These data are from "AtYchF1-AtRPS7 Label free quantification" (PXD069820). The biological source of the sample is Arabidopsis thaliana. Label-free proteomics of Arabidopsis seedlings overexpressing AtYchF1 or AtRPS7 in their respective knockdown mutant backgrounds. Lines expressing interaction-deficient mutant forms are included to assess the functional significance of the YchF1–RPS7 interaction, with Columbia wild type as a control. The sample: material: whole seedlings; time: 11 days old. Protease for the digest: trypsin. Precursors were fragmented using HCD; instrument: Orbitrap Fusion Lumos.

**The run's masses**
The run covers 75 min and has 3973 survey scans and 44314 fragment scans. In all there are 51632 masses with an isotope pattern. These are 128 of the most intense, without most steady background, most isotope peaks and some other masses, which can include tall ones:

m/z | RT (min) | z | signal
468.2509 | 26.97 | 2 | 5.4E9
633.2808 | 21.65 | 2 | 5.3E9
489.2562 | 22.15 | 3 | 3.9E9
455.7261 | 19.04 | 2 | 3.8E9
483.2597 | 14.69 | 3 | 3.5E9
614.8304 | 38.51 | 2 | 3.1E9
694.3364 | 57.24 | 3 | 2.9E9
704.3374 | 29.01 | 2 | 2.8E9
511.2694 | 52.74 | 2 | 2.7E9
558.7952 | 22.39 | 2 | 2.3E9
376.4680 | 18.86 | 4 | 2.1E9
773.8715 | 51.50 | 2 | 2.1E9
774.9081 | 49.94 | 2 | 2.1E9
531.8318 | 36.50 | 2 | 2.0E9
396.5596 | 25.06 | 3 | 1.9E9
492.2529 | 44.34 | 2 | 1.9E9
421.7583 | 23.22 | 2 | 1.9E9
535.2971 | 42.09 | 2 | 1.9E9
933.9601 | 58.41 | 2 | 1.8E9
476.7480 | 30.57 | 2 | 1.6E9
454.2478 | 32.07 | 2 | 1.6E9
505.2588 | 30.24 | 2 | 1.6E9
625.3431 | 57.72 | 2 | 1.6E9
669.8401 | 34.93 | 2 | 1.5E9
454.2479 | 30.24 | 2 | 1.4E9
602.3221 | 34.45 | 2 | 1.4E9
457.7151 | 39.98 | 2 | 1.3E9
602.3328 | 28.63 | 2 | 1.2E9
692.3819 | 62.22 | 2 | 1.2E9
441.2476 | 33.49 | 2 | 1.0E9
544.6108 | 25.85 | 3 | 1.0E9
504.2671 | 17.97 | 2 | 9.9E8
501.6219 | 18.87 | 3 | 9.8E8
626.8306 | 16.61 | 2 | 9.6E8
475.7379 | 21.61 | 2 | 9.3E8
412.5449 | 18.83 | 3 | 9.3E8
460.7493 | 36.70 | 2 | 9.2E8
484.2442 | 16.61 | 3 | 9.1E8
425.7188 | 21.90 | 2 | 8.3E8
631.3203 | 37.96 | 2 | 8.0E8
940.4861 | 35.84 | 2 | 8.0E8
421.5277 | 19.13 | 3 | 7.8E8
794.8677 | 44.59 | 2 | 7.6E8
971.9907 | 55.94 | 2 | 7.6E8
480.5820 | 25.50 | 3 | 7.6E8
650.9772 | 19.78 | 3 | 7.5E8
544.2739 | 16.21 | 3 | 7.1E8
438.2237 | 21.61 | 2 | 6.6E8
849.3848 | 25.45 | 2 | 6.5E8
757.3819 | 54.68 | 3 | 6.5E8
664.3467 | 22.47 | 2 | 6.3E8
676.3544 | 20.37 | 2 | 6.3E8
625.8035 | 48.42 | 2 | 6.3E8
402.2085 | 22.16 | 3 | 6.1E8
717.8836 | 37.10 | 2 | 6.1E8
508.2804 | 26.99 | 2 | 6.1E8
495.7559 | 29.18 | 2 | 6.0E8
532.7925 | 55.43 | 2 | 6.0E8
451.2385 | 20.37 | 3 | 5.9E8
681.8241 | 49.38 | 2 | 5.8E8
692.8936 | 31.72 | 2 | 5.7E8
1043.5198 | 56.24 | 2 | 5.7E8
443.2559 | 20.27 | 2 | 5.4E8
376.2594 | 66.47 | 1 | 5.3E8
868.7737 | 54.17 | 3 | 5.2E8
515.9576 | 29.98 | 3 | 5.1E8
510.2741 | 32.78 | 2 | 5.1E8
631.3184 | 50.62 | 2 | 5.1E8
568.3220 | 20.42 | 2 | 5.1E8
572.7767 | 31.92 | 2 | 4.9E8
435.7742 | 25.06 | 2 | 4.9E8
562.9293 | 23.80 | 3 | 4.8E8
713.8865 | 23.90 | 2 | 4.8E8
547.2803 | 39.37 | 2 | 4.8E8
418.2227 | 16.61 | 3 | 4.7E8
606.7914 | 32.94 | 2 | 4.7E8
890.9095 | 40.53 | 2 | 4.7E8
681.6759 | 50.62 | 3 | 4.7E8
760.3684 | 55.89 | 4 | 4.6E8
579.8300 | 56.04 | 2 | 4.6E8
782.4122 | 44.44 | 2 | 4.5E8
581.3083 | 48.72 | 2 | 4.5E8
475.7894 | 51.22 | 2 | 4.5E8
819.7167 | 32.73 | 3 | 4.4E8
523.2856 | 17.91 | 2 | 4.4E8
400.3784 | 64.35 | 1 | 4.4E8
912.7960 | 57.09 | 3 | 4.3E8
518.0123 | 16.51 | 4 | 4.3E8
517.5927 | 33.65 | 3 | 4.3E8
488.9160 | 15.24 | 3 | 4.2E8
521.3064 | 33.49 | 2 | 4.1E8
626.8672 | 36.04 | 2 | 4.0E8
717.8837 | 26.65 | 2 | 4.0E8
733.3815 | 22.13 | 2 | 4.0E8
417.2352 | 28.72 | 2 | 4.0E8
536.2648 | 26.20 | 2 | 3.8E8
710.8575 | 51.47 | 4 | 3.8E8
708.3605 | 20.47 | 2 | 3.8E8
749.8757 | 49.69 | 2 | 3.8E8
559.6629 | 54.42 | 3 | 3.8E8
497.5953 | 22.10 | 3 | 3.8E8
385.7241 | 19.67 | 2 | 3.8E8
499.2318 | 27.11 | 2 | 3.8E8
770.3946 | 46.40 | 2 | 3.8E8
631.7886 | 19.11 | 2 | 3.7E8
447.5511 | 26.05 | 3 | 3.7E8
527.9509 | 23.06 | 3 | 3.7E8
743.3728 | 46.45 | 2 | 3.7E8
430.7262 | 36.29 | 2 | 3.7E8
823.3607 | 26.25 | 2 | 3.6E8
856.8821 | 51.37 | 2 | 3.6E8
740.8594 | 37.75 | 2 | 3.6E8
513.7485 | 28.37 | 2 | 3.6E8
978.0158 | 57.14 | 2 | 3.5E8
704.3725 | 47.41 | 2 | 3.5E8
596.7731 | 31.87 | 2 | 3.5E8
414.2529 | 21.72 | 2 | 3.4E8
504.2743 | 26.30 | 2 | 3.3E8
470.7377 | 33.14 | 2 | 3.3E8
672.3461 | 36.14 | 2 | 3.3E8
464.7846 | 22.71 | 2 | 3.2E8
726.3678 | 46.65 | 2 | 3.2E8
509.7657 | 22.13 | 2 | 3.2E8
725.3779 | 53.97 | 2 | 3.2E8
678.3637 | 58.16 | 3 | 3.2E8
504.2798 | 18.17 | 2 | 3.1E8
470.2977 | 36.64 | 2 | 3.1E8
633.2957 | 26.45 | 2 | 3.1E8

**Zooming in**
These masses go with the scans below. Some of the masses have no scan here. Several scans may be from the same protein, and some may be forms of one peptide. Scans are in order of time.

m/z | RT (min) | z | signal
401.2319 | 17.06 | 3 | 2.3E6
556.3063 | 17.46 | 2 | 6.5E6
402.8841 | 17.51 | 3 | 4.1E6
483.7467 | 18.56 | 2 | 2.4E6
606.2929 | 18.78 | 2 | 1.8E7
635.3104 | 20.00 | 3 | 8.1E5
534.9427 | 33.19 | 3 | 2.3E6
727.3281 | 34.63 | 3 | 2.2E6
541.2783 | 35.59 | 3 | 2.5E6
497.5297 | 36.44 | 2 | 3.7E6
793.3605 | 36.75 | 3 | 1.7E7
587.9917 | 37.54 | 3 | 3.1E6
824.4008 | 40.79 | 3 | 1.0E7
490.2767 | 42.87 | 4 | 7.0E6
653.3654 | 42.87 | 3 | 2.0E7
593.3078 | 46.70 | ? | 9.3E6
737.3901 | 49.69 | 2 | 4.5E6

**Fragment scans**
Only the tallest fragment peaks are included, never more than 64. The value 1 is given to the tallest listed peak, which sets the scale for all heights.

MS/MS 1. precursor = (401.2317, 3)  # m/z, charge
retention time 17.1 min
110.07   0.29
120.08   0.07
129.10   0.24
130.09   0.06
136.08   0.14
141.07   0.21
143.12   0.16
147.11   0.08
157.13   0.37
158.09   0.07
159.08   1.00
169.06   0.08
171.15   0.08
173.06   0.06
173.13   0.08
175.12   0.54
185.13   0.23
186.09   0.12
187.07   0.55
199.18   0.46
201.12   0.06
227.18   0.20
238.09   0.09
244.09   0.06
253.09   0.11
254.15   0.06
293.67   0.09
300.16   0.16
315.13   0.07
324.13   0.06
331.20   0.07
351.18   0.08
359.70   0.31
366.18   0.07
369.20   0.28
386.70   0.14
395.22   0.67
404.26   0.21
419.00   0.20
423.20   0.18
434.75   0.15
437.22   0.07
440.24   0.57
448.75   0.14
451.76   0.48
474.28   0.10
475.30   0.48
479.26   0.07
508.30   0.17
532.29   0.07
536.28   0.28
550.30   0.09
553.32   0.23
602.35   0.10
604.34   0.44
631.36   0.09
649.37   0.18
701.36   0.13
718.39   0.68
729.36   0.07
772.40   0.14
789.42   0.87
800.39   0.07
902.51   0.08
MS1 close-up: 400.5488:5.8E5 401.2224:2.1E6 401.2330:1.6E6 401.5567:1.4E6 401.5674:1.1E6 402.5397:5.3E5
Possible identities:
1. VAHDLLLAGHR [secure]
Ions assigned: 110.07 (imm. H) | 143.12 (a2) | 158.09 (y1-NH3) | 175.12 (y1) | 324.13 (int(AHD)) | 366.18 (int(HDL)) | 369.20 (y3) | 423.20 (b4) | 437.22 (int(AHDL)) | 440.24 (y4) | 479.26 (int(HDLL)) | 536.28 (b5) | 553.32 (y5) | 631.36 (b6-H2O) | 649.37 (b6)

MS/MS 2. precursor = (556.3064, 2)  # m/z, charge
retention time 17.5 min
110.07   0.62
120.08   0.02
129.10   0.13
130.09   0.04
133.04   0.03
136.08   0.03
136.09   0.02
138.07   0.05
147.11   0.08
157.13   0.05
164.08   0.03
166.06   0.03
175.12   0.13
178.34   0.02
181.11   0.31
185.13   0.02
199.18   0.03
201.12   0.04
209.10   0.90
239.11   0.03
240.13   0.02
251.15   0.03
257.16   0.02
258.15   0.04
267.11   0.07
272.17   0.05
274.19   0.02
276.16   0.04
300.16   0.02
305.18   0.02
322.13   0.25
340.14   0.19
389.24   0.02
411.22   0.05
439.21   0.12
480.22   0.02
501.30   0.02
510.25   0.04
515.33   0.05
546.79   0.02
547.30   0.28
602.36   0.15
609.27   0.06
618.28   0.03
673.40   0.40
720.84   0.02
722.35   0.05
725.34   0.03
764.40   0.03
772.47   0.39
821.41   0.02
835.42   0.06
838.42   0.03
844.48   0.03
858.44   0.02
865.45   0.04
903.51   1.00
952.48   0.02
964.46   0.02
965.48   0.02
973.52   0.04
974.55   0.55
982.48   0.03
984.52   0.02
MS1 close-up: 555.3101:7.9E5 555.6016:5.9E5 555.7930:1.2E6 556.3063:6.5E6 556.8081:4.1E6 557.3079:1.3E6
Possible identities:
1. HAMVASGALVR [secure]
Ions assigned: 110.07 (imm. H) | 157.13 (int(AL-CO)) | 175.12 (y1) | 181.11 (a2) | 185.13 (int(AL)) | 209.10 (b2) | 240.13 (int(VAS-H2O)) | 257.16 (y2-NH3) | 258.15 (int(VAS)) | 274.19 (y2) | 322.13 (b3-H2O) | 340.14 (b3) | 411.22 (a4) | 439.21 (b4) | 510.25 (b5) | 515.33 (y5) | 547.30 (precursor-H2O^2) | 602.36 (y6) | 673.40 (y7) | 725.34 (b8) | 772.47 (y8) | 838.42 (b9) | 903.51 (y9) | 974.55 (y10)

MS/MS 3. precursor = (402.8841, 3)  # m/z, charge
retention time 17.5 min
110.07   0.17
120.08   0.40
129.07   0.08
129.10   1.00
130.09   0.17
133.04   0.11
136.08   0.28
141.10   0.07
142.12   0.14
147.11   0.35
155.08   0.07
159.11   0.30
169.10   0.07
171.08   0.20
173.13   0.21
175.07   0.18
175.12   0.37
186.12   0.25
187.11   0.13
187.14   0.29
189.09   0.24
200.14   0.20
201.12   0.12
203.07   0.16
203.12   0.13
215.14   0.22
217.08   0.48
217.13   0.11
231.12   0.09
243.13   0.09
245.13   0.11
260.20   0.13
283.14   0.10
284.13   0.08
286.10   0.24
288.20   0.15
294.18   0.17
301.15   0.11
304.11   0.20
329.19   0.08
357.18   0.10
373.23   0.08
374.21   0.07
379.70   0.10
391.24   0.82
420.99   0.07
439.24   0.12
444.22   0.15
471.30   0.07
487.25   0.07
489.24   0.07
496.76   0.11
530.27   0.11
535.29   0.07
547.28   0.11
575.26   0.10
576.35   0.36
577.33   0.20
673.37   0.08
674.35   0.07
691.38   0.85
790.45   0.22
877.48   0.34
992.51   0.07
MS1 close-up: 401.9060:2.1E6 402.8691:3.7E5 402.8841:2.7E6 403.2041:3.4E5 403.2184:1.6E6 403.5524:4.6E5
Possible identities:
1. ITDSVDGKPFK [secure]
Ions assigned: 120.08 (imm. F) | 129.10 (y1-H2O) | 130.09 (y1-NH3) | 147.11 (y1) | 187.14 (a2) | 215.14 (b2) | 286.10 (int(TDS-H2O)) | 294.18 (y2) | 301.15 (int(DGK)) | 304.11 (int(TDS)) | 373.23 (y3-H2O) | 391.24 (y3) | 439.24 (y8^2) | 496.76 (y9^2) | 547.28 (y10^2) | 576.35 (y5) | 673.37 (y6-H2O) | 674.35 (y6-NH3) | 691.38 (y6) | 790.45 (y7) | 877.48 (y8) | 992.51 (y9)

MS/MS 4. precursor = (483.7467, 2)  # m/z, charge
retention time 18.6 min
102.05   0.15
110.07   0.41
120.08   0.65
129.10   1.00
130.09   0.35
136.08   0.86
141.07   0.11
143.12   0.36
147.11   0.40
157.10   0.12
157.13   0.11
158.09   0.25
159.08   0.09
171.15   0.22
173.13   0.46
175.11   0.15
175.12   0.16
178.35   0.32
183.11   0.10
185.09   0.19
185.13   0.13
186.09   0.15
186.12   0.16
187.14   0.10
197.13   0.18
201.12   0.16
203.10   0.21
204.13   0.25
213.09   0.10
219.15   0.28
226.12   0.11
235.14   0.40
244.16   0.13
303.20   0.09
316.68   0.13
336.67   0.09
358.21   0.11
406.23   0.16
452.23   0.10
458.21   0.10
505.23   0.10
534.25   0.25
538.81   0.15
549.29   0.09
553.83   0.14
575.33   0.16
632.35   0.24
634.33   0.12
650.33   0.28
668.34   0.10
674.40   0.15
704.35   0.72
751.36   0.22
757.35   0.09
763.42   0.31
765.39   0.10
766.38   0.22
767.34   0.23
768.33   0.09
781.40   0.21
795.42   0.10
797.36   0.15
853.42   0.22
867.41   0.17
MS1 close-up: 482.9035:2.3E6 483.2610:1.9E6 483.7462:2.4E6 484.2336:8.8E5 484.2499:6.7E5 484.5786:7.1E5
Possible identities:
1. VYGLAQC(cam)R [probable]
Ions assigned: 136.08 (imm. Y) | 158.09 (y1-NH3) | 175.12 (y1) | 235.14 (a2) | 534.25 (y4) | 632.35 (b6) | 704.35 (y6) | 867.41 (y7)

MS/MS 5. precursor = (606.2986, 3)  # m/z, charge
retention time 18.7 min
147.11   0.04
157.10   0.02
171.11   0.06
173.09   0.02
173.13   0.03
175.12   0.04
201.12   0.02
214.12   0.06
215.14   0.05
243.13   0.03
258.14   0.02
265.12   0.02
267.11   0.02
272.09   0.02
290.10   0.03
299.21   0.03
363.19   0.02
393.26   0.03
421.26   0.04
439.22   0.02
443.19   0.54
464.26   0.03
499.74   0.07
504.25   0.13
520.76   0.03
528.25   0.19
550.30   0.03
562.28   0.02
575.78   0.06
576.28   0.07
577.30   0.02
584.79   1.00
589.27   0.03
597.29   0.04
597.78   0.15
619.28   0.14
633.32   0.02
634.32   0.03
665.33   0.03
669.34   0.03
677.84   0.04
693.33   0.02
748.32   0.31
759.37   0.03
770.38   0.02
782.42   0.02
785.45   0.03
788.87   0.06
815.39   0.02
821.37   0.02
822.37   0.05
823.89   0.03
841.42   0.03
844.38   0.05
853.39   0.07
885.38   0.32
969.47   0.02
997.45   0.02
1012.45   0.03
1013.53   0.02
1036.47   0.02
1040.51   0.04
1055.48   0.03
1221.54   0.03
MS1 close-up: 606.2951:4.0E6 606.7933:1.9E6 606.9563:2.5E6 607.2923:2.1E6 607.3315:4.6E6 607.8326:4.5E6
Possible identities:
1. AVEYSNLAQAHATENAK [probable]
Ions assigned: 147.11 (y1) | 171.11 (b2) | 201.12 (y2-NH3) | 520.76 (y10^2) | 562.28 (y5) | 577.30 (y11^2) | 633.32 (y6) | 634.32 (y12^2) | 677.84 (y13^2) | 759.37 (y14^2) | 770.38 (y7) | 823.89 (y15^2) | 841.42 (y8) | 969.47 (y9) | 1040.51 (y10)

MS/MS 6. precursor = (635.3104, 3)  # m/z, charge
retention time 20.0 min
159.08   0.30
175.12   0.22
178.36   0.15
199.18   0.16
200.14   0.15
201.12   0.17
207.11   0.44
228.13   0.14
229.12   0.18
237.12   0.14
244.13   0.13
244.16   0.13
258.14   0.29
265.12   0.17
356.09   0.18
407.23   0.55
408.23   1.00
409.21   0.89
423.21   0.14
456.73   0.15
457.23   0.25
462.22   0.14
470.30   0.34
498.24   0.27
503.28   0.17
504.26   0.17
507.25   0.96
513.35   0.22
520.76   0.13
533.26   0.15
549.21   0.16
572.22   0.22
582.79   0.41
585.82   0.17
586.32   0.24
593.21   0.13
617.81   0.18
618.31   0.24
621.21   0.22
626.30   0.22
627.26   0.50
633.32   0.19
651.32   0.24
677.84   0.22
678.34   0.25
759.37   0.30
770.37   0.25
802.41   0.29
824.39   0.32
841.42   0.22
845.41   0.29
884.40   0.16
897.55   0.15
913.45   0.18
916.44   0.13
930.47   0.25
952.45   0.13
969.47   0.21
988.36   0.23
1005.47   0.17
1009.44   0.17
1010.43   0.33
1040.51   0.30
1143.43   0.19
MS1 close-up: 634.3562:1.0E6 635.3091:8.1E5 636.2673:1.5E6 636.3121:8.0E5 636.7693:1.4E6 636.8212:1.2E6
Compared with scan 5, this peptide measures about 87.04 Da heavier. The peaks in common include that scan's y6, y7, y8, y9, y10, y10^2, y13^2 and y14^2. Moved by the same mass: scan 5's b2 to 258.14 (b3 here).
Possible identities:
1. SAVEYSNLAQAHATENAK [secure]
Ions assigned: 159.08 (b2) | 200.14 (y2-H2O) | 201.12 (y2-NH3) | 258.14 (b3) | 520.76 (y10^2) | 633.32 (y6) | 677.84 (y13^2) | 678.34 (y13^2 isotope) | 759.37 (y14^2) | 770.37 (y7) | 824.39 (y8-NH3) | 841.42 (y8) | 952.45 (y9-NH3) | 969.47 (y9) | 1040.51 (y10)

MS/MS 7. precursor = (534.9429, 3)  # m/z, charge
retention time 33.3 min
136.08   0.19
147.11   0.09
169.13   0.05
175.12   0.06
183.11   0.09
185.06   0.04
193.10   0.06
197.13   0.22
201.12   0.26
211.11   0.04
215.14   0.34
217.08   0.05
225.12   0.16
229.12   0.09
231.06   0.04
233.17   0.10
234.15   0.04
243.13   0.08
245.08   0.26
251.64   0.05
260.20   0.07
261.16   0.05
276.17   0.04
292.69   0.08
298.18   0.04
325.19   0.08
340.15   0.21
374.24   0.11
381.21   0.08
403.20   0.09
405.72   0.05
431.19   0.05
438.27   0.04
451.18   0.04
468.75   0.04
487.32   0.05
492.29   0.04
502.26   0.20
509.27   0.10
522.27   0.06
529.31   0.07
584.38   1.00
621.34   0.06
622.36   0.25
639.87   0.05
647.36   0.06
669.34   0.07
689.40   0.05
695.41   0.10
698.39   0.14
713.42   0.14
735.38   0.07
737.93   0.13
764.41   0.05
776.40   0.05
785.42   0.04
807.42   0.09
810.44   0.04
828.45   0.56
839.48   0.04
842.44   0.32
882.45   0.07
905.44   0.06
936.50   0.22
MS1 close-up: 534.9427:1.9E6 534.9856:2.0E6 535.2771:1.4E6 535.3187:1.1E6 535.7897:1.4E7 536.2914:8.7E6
Possible identities:
1. DDASFQKLPVPETR [favoured]
Ions assigned: 175.12 (y1) | 231.06 (b2) | 251.64 (y4^2) | 276.17 (y2) | 502.26 (y4) | 698.39 (y6) | 905.44 (b8)

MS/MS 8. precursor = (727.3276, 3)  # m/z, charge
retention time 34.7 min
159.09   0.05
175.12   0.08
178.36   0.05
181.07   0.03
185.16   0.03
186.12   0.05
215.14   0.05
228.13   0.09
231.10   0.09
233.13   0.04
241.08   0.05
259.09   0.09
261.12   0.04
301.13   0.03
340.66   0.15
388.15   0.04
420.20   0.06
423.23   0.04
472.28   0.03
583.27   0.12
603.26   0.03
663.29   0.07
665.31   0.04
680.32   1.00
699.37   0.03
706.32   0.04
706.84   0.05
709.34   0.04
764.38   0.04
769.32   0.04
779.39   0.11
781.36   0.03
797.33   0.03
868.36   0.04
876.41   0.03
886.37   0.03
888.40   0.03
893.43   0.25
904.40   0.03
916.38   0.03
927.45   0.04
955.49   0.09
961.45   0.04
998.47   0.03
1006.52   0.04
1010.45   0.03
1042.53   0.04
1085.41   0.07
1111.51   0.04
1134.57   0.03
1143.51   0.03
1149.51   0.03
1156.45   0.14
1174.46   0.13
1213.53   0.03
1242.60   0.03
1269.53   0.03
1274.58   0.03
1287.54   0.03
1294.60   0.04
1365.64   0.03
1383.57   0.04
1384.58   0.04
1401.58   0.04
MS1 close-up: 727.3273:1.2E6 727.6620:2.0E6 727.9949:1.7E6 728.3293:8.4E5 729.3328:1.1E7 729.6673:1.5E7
Possible identities:
1. EEFSQGHAC(cam)GAINVPYMNR [secure]
Ions assigned: 175.12 (y1) | 228.13 (int(IN)) | 231.10 (a2) | 233.13 (int(PY-CO)) | 241.08 (b2-H2O) | 259.09 (b2) | 261.12 (int(PY)) | 340.66 (y5^2) | 388.15 (b3-H2O) | 420.20 (y3) | 583.27 (y4) | 663.29 (y5-NH3) | 680.32 (y5) | 779.39 (y6) | 797.33 (b7-H2O) | 868.36 (b8-H2O) | 876.41 (y7-NH3) | 886.37 (b8) | 893.43 (y7) | 961.45 (y17^2) | 1006.52 (y8) | 1085.41 (b10-H2O) | 1134.57 (y10) | 1156.45 (b11-H2O) | 1174.46 (b11) | 1269.53 (b12-H2O) | 1287.54 (b12) | 1294.60 (y11) | 1365.64 (y12) | 1383.57 (b13-H2O) | 1384.58 (b13-H2O isotope) | 1401.58 (b13)

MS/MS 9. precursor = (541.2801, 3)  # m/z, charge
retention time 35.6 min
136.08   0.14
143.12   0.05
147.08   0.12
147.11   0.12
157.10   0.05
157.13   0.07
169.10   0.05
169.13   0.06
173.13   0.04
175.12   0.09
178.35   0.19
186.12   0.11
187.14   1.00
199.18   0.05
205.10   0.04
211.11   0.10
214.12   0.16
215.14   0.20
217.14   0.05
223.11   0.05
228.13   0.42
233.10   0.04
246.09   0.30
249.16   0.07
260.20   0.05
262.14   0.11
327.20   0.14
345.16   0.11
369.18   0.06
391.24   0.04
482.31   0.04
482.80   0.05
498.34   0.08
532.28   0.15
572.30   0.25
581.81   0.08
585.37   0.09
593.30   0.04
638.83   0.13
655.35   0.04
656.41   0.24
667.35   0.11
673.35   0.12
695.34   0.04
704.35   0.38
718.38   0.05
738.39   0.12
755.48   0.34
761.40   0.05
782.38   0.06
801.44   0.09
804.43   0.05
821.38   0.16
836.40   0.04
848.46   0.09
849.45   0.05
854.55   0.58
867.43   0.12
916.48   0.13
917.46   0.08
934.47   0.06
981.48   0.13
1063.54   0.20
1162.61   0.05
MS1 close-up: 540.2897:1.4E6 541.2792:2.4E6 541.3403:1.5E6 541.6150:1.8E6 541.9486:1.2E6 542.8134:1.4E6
Possible identities:
1. TLMNVFDKTPNVDK [secure]
Ions assigned: 147.11 (y1) | 187.14 (a2) | 215.14 (b2) | 262.14 (y2) | 345.16 (int(MNV)) | 532.28 (y9^2) | 572.30 (y5) | 581.81 (y10^2) | 638.83 (y11^2) | 655.35 (y6-H2O) | 673.35 (y6) | 704.35 (y12^2) | 801.44 (y7) | 821.38 (b7) | 916.48 (y8) | 1063.54 (y9) | 1162.61 (y10)
Likely also present: VQVVASPLIR (2+), giving 175.12 (y1) | 228.13 (b2) | 327.20 (b3) | 498.34 (y4) | 585.37 (y5) | 656.41 (y6) | 755.48 (y7) | 854.55 (y8)

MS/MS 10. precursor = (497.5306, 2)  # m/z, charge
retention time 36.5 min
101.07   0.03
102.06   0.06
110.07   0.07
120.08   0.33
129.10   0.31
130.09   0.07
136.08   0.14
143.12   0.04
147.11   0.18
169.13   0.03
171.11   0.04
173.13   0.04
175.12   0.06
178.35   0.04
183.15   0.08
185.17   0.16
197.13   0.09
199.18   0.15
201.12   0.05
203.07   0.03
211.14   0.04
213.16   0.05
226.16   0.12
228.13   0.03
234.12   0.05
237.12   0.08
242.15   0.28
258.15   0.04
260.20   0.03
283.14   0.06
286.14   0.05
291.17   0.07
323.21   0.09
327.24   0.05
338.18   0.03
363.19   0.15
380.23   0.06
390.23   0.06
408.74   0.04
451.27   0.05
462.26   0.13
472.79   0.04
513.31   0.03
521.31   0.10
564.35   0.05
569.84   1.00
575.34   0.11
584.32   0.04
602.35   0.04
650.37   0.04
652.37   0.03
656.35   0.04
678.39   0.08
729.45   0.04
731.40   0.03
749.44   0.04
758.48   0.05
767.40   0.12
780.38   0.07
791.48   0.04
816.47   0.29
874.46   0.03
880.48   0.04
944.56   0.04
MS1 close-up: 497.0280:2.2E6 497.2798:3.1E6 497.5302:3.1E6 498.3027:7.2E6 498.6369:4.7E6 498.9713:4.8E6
Possible identities: unassigned
Some peaks fit a peptide that may have been co-isolated: AGLIPPKPMVVVGSK (3+), giving 147.11 (y1) | 242.15 (b3) | 291.17 (y3) | 390.23 (y4) | 816.47 (y8) | 944.56 (y9)

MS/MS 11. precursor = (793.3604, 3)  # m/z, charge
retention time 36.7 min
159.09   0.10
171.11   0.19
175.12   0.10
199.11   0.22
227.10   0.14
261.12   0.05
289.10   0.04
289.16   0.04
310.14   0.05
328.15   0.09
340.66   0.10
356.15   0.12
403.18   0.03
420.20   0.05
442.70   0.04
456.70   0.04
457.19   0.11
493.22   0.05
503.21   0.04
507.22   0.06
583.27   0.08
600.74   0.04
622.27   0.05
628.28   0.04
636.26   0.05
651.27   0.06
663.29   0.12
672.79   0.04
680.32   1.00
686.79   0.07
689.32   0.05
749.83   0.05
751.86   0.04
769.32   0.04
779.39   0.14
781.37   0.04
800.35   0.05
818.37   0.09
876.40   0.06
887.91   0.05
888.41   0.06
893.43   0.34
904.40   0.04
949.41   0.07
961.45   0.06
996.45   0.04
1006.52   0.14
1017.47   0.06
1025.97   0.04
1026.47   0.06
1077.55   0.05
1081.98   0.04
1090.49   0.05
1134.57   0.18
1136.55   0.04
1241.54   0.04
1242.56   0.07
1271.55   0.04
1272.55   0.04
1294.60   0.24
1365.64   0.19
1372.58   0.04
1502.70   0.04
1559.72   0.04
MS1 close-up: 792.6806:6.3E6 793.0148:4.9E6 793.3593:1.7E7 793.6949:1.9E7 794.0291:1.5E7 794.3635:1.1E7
Against scan 8, this peptide measures about 198.10 Da heavier. Recurring here: scan 8's y5^2, y6, y7, y8, y10, y11, y12 and y17^2. Shifted by that mass: that scan's b2 to 457.19 (b4 here), b11 to 1372.58 (b13 here).
Possible identities:
1. TPEEFSQGHAC(cam)GAINVPYMNR [secure]
Ions assigned: 171.11 (a2) | 175.12 (y1) | 199.11 (b2) | 227.10 (int(PE)) | 261.12 (int(PY)) | 289.10 (int(AC(cam)G)) | 289.16 (y2) | 310.14 (b3-H2O) | 328.15 (b3) | 340.66 (y5^2) | 356.15 (int(PEE)) | 403.18 (y3-NH3) | 420.20 (y3) | 457.19 (b4) | 503.21 (int(PEEF)) | 507.22 (b9^2) | 583.27 (y4) | 651.27 (b12^2) | 663.29 (y5-NH3) | 680.32 (y5) | 686.79 (b13^2) | 751.86 (y13^2) | 779.39 (y6) | 800.35 (b15^2) | 876.40 (y7-NH3) | 887.91 (y16^2) | 888.41 (y16^2 isotope) | 893.43 (y7) | 961.45 (y17^2) | 1006.52 (y8) | 1025.97 (y18^2) | 1026.47 (y18^2 isotope) | 1077.55 (y9) | 1081.98 (y19-NH3^2) | 1090.49 (y19^2) | 1134.57 (y10) | 1294.60 (y11) | 1365.64 (y12) | 1372.58 (b13) | 1502.70 (y13) | 1559.72 (y14)
Likely also present: IGEVHEGTATMDWMEQEQER (3+), giving 689.32 (y5) | 818.37 (y6) | 949.41 (y7) | 1241.54 (b12)

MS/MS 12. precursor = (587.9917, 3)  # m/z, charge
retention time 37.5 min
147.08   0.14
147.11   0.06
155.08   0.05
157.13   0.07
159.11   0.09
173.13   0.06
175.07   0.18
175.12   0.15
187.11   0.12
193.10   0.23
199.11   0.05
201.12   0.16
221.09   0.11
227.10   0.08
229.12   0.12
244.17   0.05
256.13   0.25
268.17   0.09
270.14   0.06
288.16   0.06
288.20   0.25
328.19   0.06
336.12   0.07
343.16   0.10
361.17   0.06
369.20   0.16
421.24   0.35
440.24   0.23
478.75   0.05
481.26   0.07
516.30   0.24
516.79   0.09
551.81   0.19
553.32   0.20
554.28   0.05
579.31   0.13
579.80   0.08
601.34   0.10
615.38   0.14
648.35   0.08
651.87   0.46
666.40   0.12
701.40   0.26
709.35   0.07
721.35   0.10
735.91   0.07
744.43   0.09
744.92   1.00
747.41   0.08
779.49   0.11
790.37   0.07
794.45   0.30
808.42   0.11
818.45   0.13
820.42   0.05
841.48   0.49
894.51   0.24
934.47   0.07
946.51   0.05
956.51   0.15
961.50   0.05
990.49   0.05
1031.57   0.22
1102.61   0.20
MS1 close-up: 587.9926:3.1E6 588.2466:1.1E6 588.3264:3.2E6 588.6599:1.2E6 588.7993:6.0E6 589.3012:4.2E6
Against scan 1, the neutral mass is about 560.28 Da heavier. Recurring here: scan 1's y1, y3, y4 and y5.
Possible identities:
1. SSVSVTVAHDLLLAGHR [secure]
Ions assigned: 147.08 (a2) | 159.11 (int(SV-CO)) | 173.13 (int(VT-CO)) | 175.07 (b2) | 175.12 (y1) | 187.11 (int(SV)) | 201.12 (int(VT)) | 229.12 (int(DL)) | 256.13 (b3-H2O) | 270.14 (int(SVT-H2O)) | 288.16 (int(SVT)) | 343.16 (b4-H2O) | 361.17 (b4) | 369.20 (y3) | 440.24 (y4) | 551.81 (y10^2) | 553.32 (y5) | 601.34 (y11^2) | 651.87 (y12^2) | 666.40 (y6) | 701.40 (y13^2) | 735.91 (y14-H2O^2) | 744.92 (y14^2) | 779.49 (y7) | 794.45 (y15^2) | 894.51 (y8) | 1031.57 (y9) | 1102.61 (y10)

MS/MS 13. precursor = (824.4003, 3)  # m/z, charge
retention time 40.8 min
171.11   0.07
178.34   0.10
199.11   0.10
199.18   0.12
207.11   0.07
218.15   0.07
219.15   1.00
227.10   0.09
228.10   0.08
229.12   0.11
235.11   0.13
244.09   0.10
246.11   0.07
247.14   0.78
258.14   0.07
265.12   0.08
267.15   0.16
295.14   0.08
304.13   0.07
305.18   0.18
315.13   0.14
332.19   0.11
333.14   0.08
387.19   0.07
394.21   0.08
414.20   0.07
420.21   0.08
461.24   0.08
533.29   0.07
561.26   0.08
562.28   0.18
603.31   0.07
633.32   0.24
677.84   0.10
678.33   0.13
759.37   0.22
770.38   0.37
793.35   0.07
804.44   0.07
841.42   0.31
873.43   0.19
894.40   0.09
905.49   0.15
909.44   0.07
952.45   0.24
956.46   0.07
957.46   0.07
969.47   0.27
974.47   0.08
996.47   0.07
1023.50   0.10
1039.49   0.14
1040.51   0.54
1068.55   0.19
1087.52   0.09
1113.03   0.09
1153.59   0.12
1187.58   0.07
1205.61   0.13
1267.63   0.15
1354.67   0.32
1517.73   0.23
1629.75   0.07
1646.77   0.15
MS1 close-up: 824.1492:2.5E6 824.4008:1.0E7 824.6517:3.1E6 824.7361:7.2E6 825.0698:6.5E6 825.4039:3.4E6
Compared with scan 6, this peptide measures about 567.27 Da heavier. Recurring here: that scan's y6, y7, y8, y9, y10, y13^2 and y14^2.
Possible identities:
1. VFFSSSAVEYSNLAQAHATENAK [secure]
Ions assigned: 171.11 (int(AV)) | 207.11 (int(FS-CO)) | 218.15 (y2) | 219.15 (a2) | 228.10 (int(SSA-H2O)) | 229.12 (int(VE)) | 235.11 (int(FS)) | 244.09 (int(EN)) | 246.11 (int(SSA)) | 247.14 (b2) | 258.14 (int(SAV)) | 267.15 (int(FF-CO)) | 295.14 (int(FF)) | 315.13 (int(ENA)) | 332.19 (y3) | 333.14 (int(SSSA)) | 394.21 (b3) | 461.24 (y4) | 562.28 (y5) | 633.32 (y6) | 677.84 (y13^2) | 759.37 (y14^2) | 770.38 (y7) | 841.42 (y8) | 873.43 (y16^2) | 952.45 (y18^2) | 969.47 (y9) | 1039.49 (y20^2) | 1040.51 (y10) | 1113.03 (y21^2) | 1153.59 (y11) | 1267.63 (y12) | 1354.67 (y13) | 1517.73 (y14) | 1629.75 (y15-NH3) | 1646.77 (y15)

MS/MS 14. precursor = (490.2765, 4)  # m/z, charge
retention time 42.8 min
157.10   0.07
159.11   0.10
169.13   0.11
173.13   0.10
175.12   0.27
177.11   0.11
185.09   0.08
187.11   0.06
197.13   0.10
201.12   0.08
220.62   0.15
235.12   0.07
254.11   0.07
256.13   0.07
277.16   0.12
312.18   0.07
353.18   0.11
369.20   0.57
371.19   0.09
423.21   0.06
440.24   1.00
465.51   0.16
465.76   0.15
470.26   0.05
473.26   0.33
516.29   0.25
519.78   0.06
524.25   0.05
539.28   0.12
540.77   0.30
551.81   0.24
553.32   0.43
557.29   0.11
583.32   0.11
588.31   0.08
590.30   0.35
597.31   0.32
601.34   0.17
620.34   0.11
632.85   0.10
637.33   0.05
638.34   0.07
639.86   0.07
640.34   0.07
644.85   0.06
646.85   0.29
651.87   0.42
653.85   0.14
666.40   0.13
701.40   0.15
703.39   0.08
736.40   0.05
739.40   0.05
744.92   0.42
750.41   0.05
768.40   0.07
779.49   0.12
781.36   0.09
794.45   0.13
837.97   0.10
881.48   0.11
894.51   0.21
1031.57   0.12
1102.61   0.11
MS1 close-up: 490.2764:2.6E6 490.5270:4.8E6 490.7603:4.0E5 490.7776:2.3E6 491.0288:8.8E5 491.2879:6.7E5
Compared with scan 12, this peptide measures about 196.12 Da heavier. Shared peaks include that scan's y9, y10, y10^2, y11^2, y12^2, y13^2, y14^2 and y15^2. Shifted by that mass: that scan's b2 to 371.19 (b4 here), b4 to 557.29 (b6 here).
Possible identities:
1. VPSSVSVTVAHDLLLAGHR [secure]
Ions assigned: 157.10 (int(PS-CO)) | 159.11 (int(SV-CO)) | 169.13 (a2) | 173.13 (int(VT-CO)) | 175.12 (y1) | 185.09 (int(PS)) | 187.11 (int(SV)) | 197.13 (b2) | 201.12 (int(VT)) | 220.62 (y4^2) | 277.16 (y5^2) | 312.18 (y2) | 353.18 (b4-H2O) | 369.20 (y3) | 371.19 (b4) | 423.21 (y4-NH3) | 440.24 (y4) | 465.51 (y18^4) | 465.76 (y18^4 isotope) | 470.26 (b5) | 516.29 (y9^2) | 539.28 (b6-H2O) | 551.81 (y10^2) | 553.32 (y5) | 557.29 (b6) | 590.30 (b12^2) | 601.34 (y11^2) | 620.34 (y18^3) | 646.85 (b13^2) | 651.87 (y12^2) | 666.40 (y6) | 701.40 (y13^2) | 703.39 (b14^2) | 736.40 (y14-NH3^2) | 739.40 (b8-H2O) | 744.92 (y14^2) | 779.49 (y7) | 794.45 (y15^2) | 837.97 (y16^2) | 881.48 (y17^2) | 894.51 (y8) | 1031.57 (y9) | 1102.61 (y10)

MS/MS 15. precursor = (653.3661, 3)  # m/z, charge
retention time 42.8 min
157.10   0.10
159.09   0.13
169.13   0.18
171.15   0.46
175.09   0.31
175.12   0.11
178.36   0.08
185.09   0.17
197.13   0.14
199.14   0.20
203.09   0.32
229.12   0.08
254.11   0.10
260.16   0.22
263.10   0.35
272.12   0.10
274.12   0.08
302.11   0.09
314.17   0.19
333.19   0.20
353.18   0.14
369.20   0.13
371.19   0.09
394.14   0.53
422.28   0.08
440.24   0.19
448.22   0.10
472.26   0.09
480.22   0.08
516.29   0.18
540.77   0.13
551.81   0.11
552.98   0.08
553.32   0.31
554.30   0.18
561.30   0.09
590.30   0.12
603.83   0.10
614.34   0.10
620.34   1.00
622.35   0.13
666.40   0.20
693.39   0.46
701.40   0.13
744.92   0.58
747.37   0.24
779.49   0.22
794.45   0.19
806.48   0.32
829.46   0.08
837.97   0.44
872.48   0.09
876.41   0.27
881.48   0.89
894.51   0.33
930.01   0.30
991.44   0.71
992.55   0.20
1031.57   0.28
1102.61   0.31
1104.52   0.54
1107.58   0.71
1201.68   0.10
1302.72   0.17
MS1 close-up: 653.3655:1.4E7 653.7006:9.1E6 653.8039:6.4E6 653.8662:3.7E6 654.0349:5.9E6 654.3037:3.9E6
The same neutral mass as scan 14, at another charge and at about the same time. Shared peaks include that scan's y10, y10^2, y13^2, y14^2, y15^2, y16^2, y17^2 and y18^3.
Possible identities:
1. VPSSVSVTVAHDLLLAGHR [secure]
Ions assigned: 169.13 (a2) | 175.12 (y1) | 197.13 (b2) | 254.11 (int(PSS-H2O)) | 272.12 (int(PSS)) | 353.18 (b4-H2O) | 369.20 (y3) | 371.19 (b4) | 440.24 (y4) | 516.29 (y9^2) | 551.81 (y10^2) | 553.32 (y5) | 590.30 (b12^2) | 620.34 (y18^3) | 666.40 (y6) | 701.40 (y13^2) | 744.92 (y14^2) | 779.49 (y7) | 794.45 (y15^2) | 829.46 (y16-NH3^2) | 837.97 (y16^2) | 872.48 (y17-H2O^2) | 881.48 (y17^2) | 894.51 (y8) | 930.01 (y18^2) | 1031.57 (y9) | 1102.61 (y10) | 1201.68 (y11) | 1302.72 (y12)

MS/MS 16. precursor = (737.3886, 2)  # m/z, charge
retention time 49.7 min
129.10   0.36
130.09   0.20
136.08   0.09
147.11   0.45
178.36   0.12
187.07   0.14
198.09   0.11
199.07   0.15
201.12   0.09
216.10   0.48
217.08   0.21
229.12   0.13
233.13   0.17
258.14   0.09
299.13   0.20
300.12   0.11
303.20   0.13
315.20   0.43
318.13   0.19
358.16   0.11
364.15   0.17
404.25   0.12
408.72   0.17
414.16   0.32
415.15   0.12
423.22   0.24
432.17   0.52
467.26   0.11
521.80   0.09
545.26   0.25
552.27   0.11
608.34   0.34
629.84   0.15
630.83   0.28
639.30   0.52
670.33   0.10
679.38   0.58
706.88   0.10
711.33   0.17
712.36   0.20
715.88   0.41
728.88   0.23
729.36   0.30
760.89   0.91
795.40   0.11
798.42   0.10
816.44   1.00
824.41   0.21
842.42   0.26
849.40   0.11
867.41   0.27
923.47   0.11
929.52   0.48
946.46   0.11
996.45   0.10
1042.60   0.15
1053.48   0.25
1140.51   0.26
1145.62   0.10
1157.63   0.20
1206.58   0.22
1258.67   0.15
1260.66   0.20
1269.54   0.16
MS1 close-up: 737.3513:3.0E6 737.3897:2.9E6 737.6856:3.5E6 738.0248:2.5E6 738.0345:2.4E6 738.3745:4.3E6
Possible identities:
1. (carb)-ATTDLLHAGFTGVK [favoured]
Ions assigned: 129.10 (y1-H2O) | 130.09 (y1-NH3) | 147.11 (y1) | 198.09 (b2-H2O) | 199.07 (int(TD-H2O)) | 201.12 (int(DL-CO)) | 216.10 (b2) | 217.08 (int(TD)) | 229.12 (int(DL)) | 258.14 (int(TGV)) | 299.13 (b3-H2O) | 300.12 (int(TTD-H2O)) | 303.20 (y3) | 318.13 (int(TTD)) | 404.25 (y4) | 408.72 (y8^2) | 414.16 (b4-H2O) | 432.17 (b4) | 521.80 (y10^2) | 545.26 (b5) | 608.34 (y6) | 629.84 (y12^2) | 679.38 (y7) | 728.88 (precursor-NH3^2) | 795.40 (b7) | 798.42 (y8-H2O) | 816.44 (y8) | 929.52 (y9) | 1042.60 (y10) | 1157.63 (y11) | 1258.67 (y12)

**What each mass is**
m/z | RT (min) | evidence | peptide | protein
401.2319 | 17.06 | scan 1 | VAHDLLLAGHR | STR16
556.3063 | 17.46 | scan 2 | HAMVASGALVR | GAMMACA3
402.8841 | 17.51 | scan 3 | ITDSVDGKPFK | SSL12
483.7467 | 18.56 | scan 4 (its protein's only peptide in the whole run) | VYGLAQC(cam)R | CRRSP55 (rests on one peptide)
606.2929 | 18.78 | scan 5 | AVEYSNLAQAHATENAK | GAMMACA3
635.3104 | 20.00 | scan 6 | SAVEYSNLAQAHATENAK | GAMMACA3
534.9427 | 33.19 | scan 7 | DDASFQKLPVPETR (uncertain) | SSL12, if the peptide is right
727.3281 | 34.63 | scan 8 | EEFSQGHAC(cam)GAINVPYMNR | STR16
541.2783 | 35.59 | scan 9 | TLMNVFDKTPNVDK | GAMMACA3
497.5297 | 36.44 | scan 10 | unlabelled | -
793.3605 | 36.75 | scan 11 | TPEEFSQGHAC(cam)GAINVPYMNR | STR16
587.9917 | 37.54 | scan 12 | SSVSVTVAHDLLLAGHR | STR16
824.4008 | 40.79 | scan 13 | VFFSSSAVEYSNLAQAHATENAK | GAMMACA3
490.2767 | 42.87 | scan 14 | VPSSVSVTVAHDLLLAGHR | STR16
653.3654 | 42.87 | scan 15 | VPSSVSVTVAHDLLLAGHR | STR16
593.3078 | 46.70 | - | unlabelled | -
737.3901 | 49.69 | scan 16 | (carb)-ATTDLLHAGFTGVK (uncertain) | STR16, if the peptide is right

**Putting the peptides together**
- Scans 1, 8, 11, 12, 14 and 15: 5 peptides of Thiosulfate sulfurtransferase 16, chloroplastic (STR16, Q39129). These scans cover residues 7-25 and 31-51 of its 120 residues. Scan 16 may belong here too.
- Scans 2, 5, 6, 9 and 13: 5 peptides of Gamma carbonic anhydrase 3, mitochondrial (GAMMACA3, Q94AU7). These scans cover residues 44-57, 160-170 and 198-220 of its 258 residues.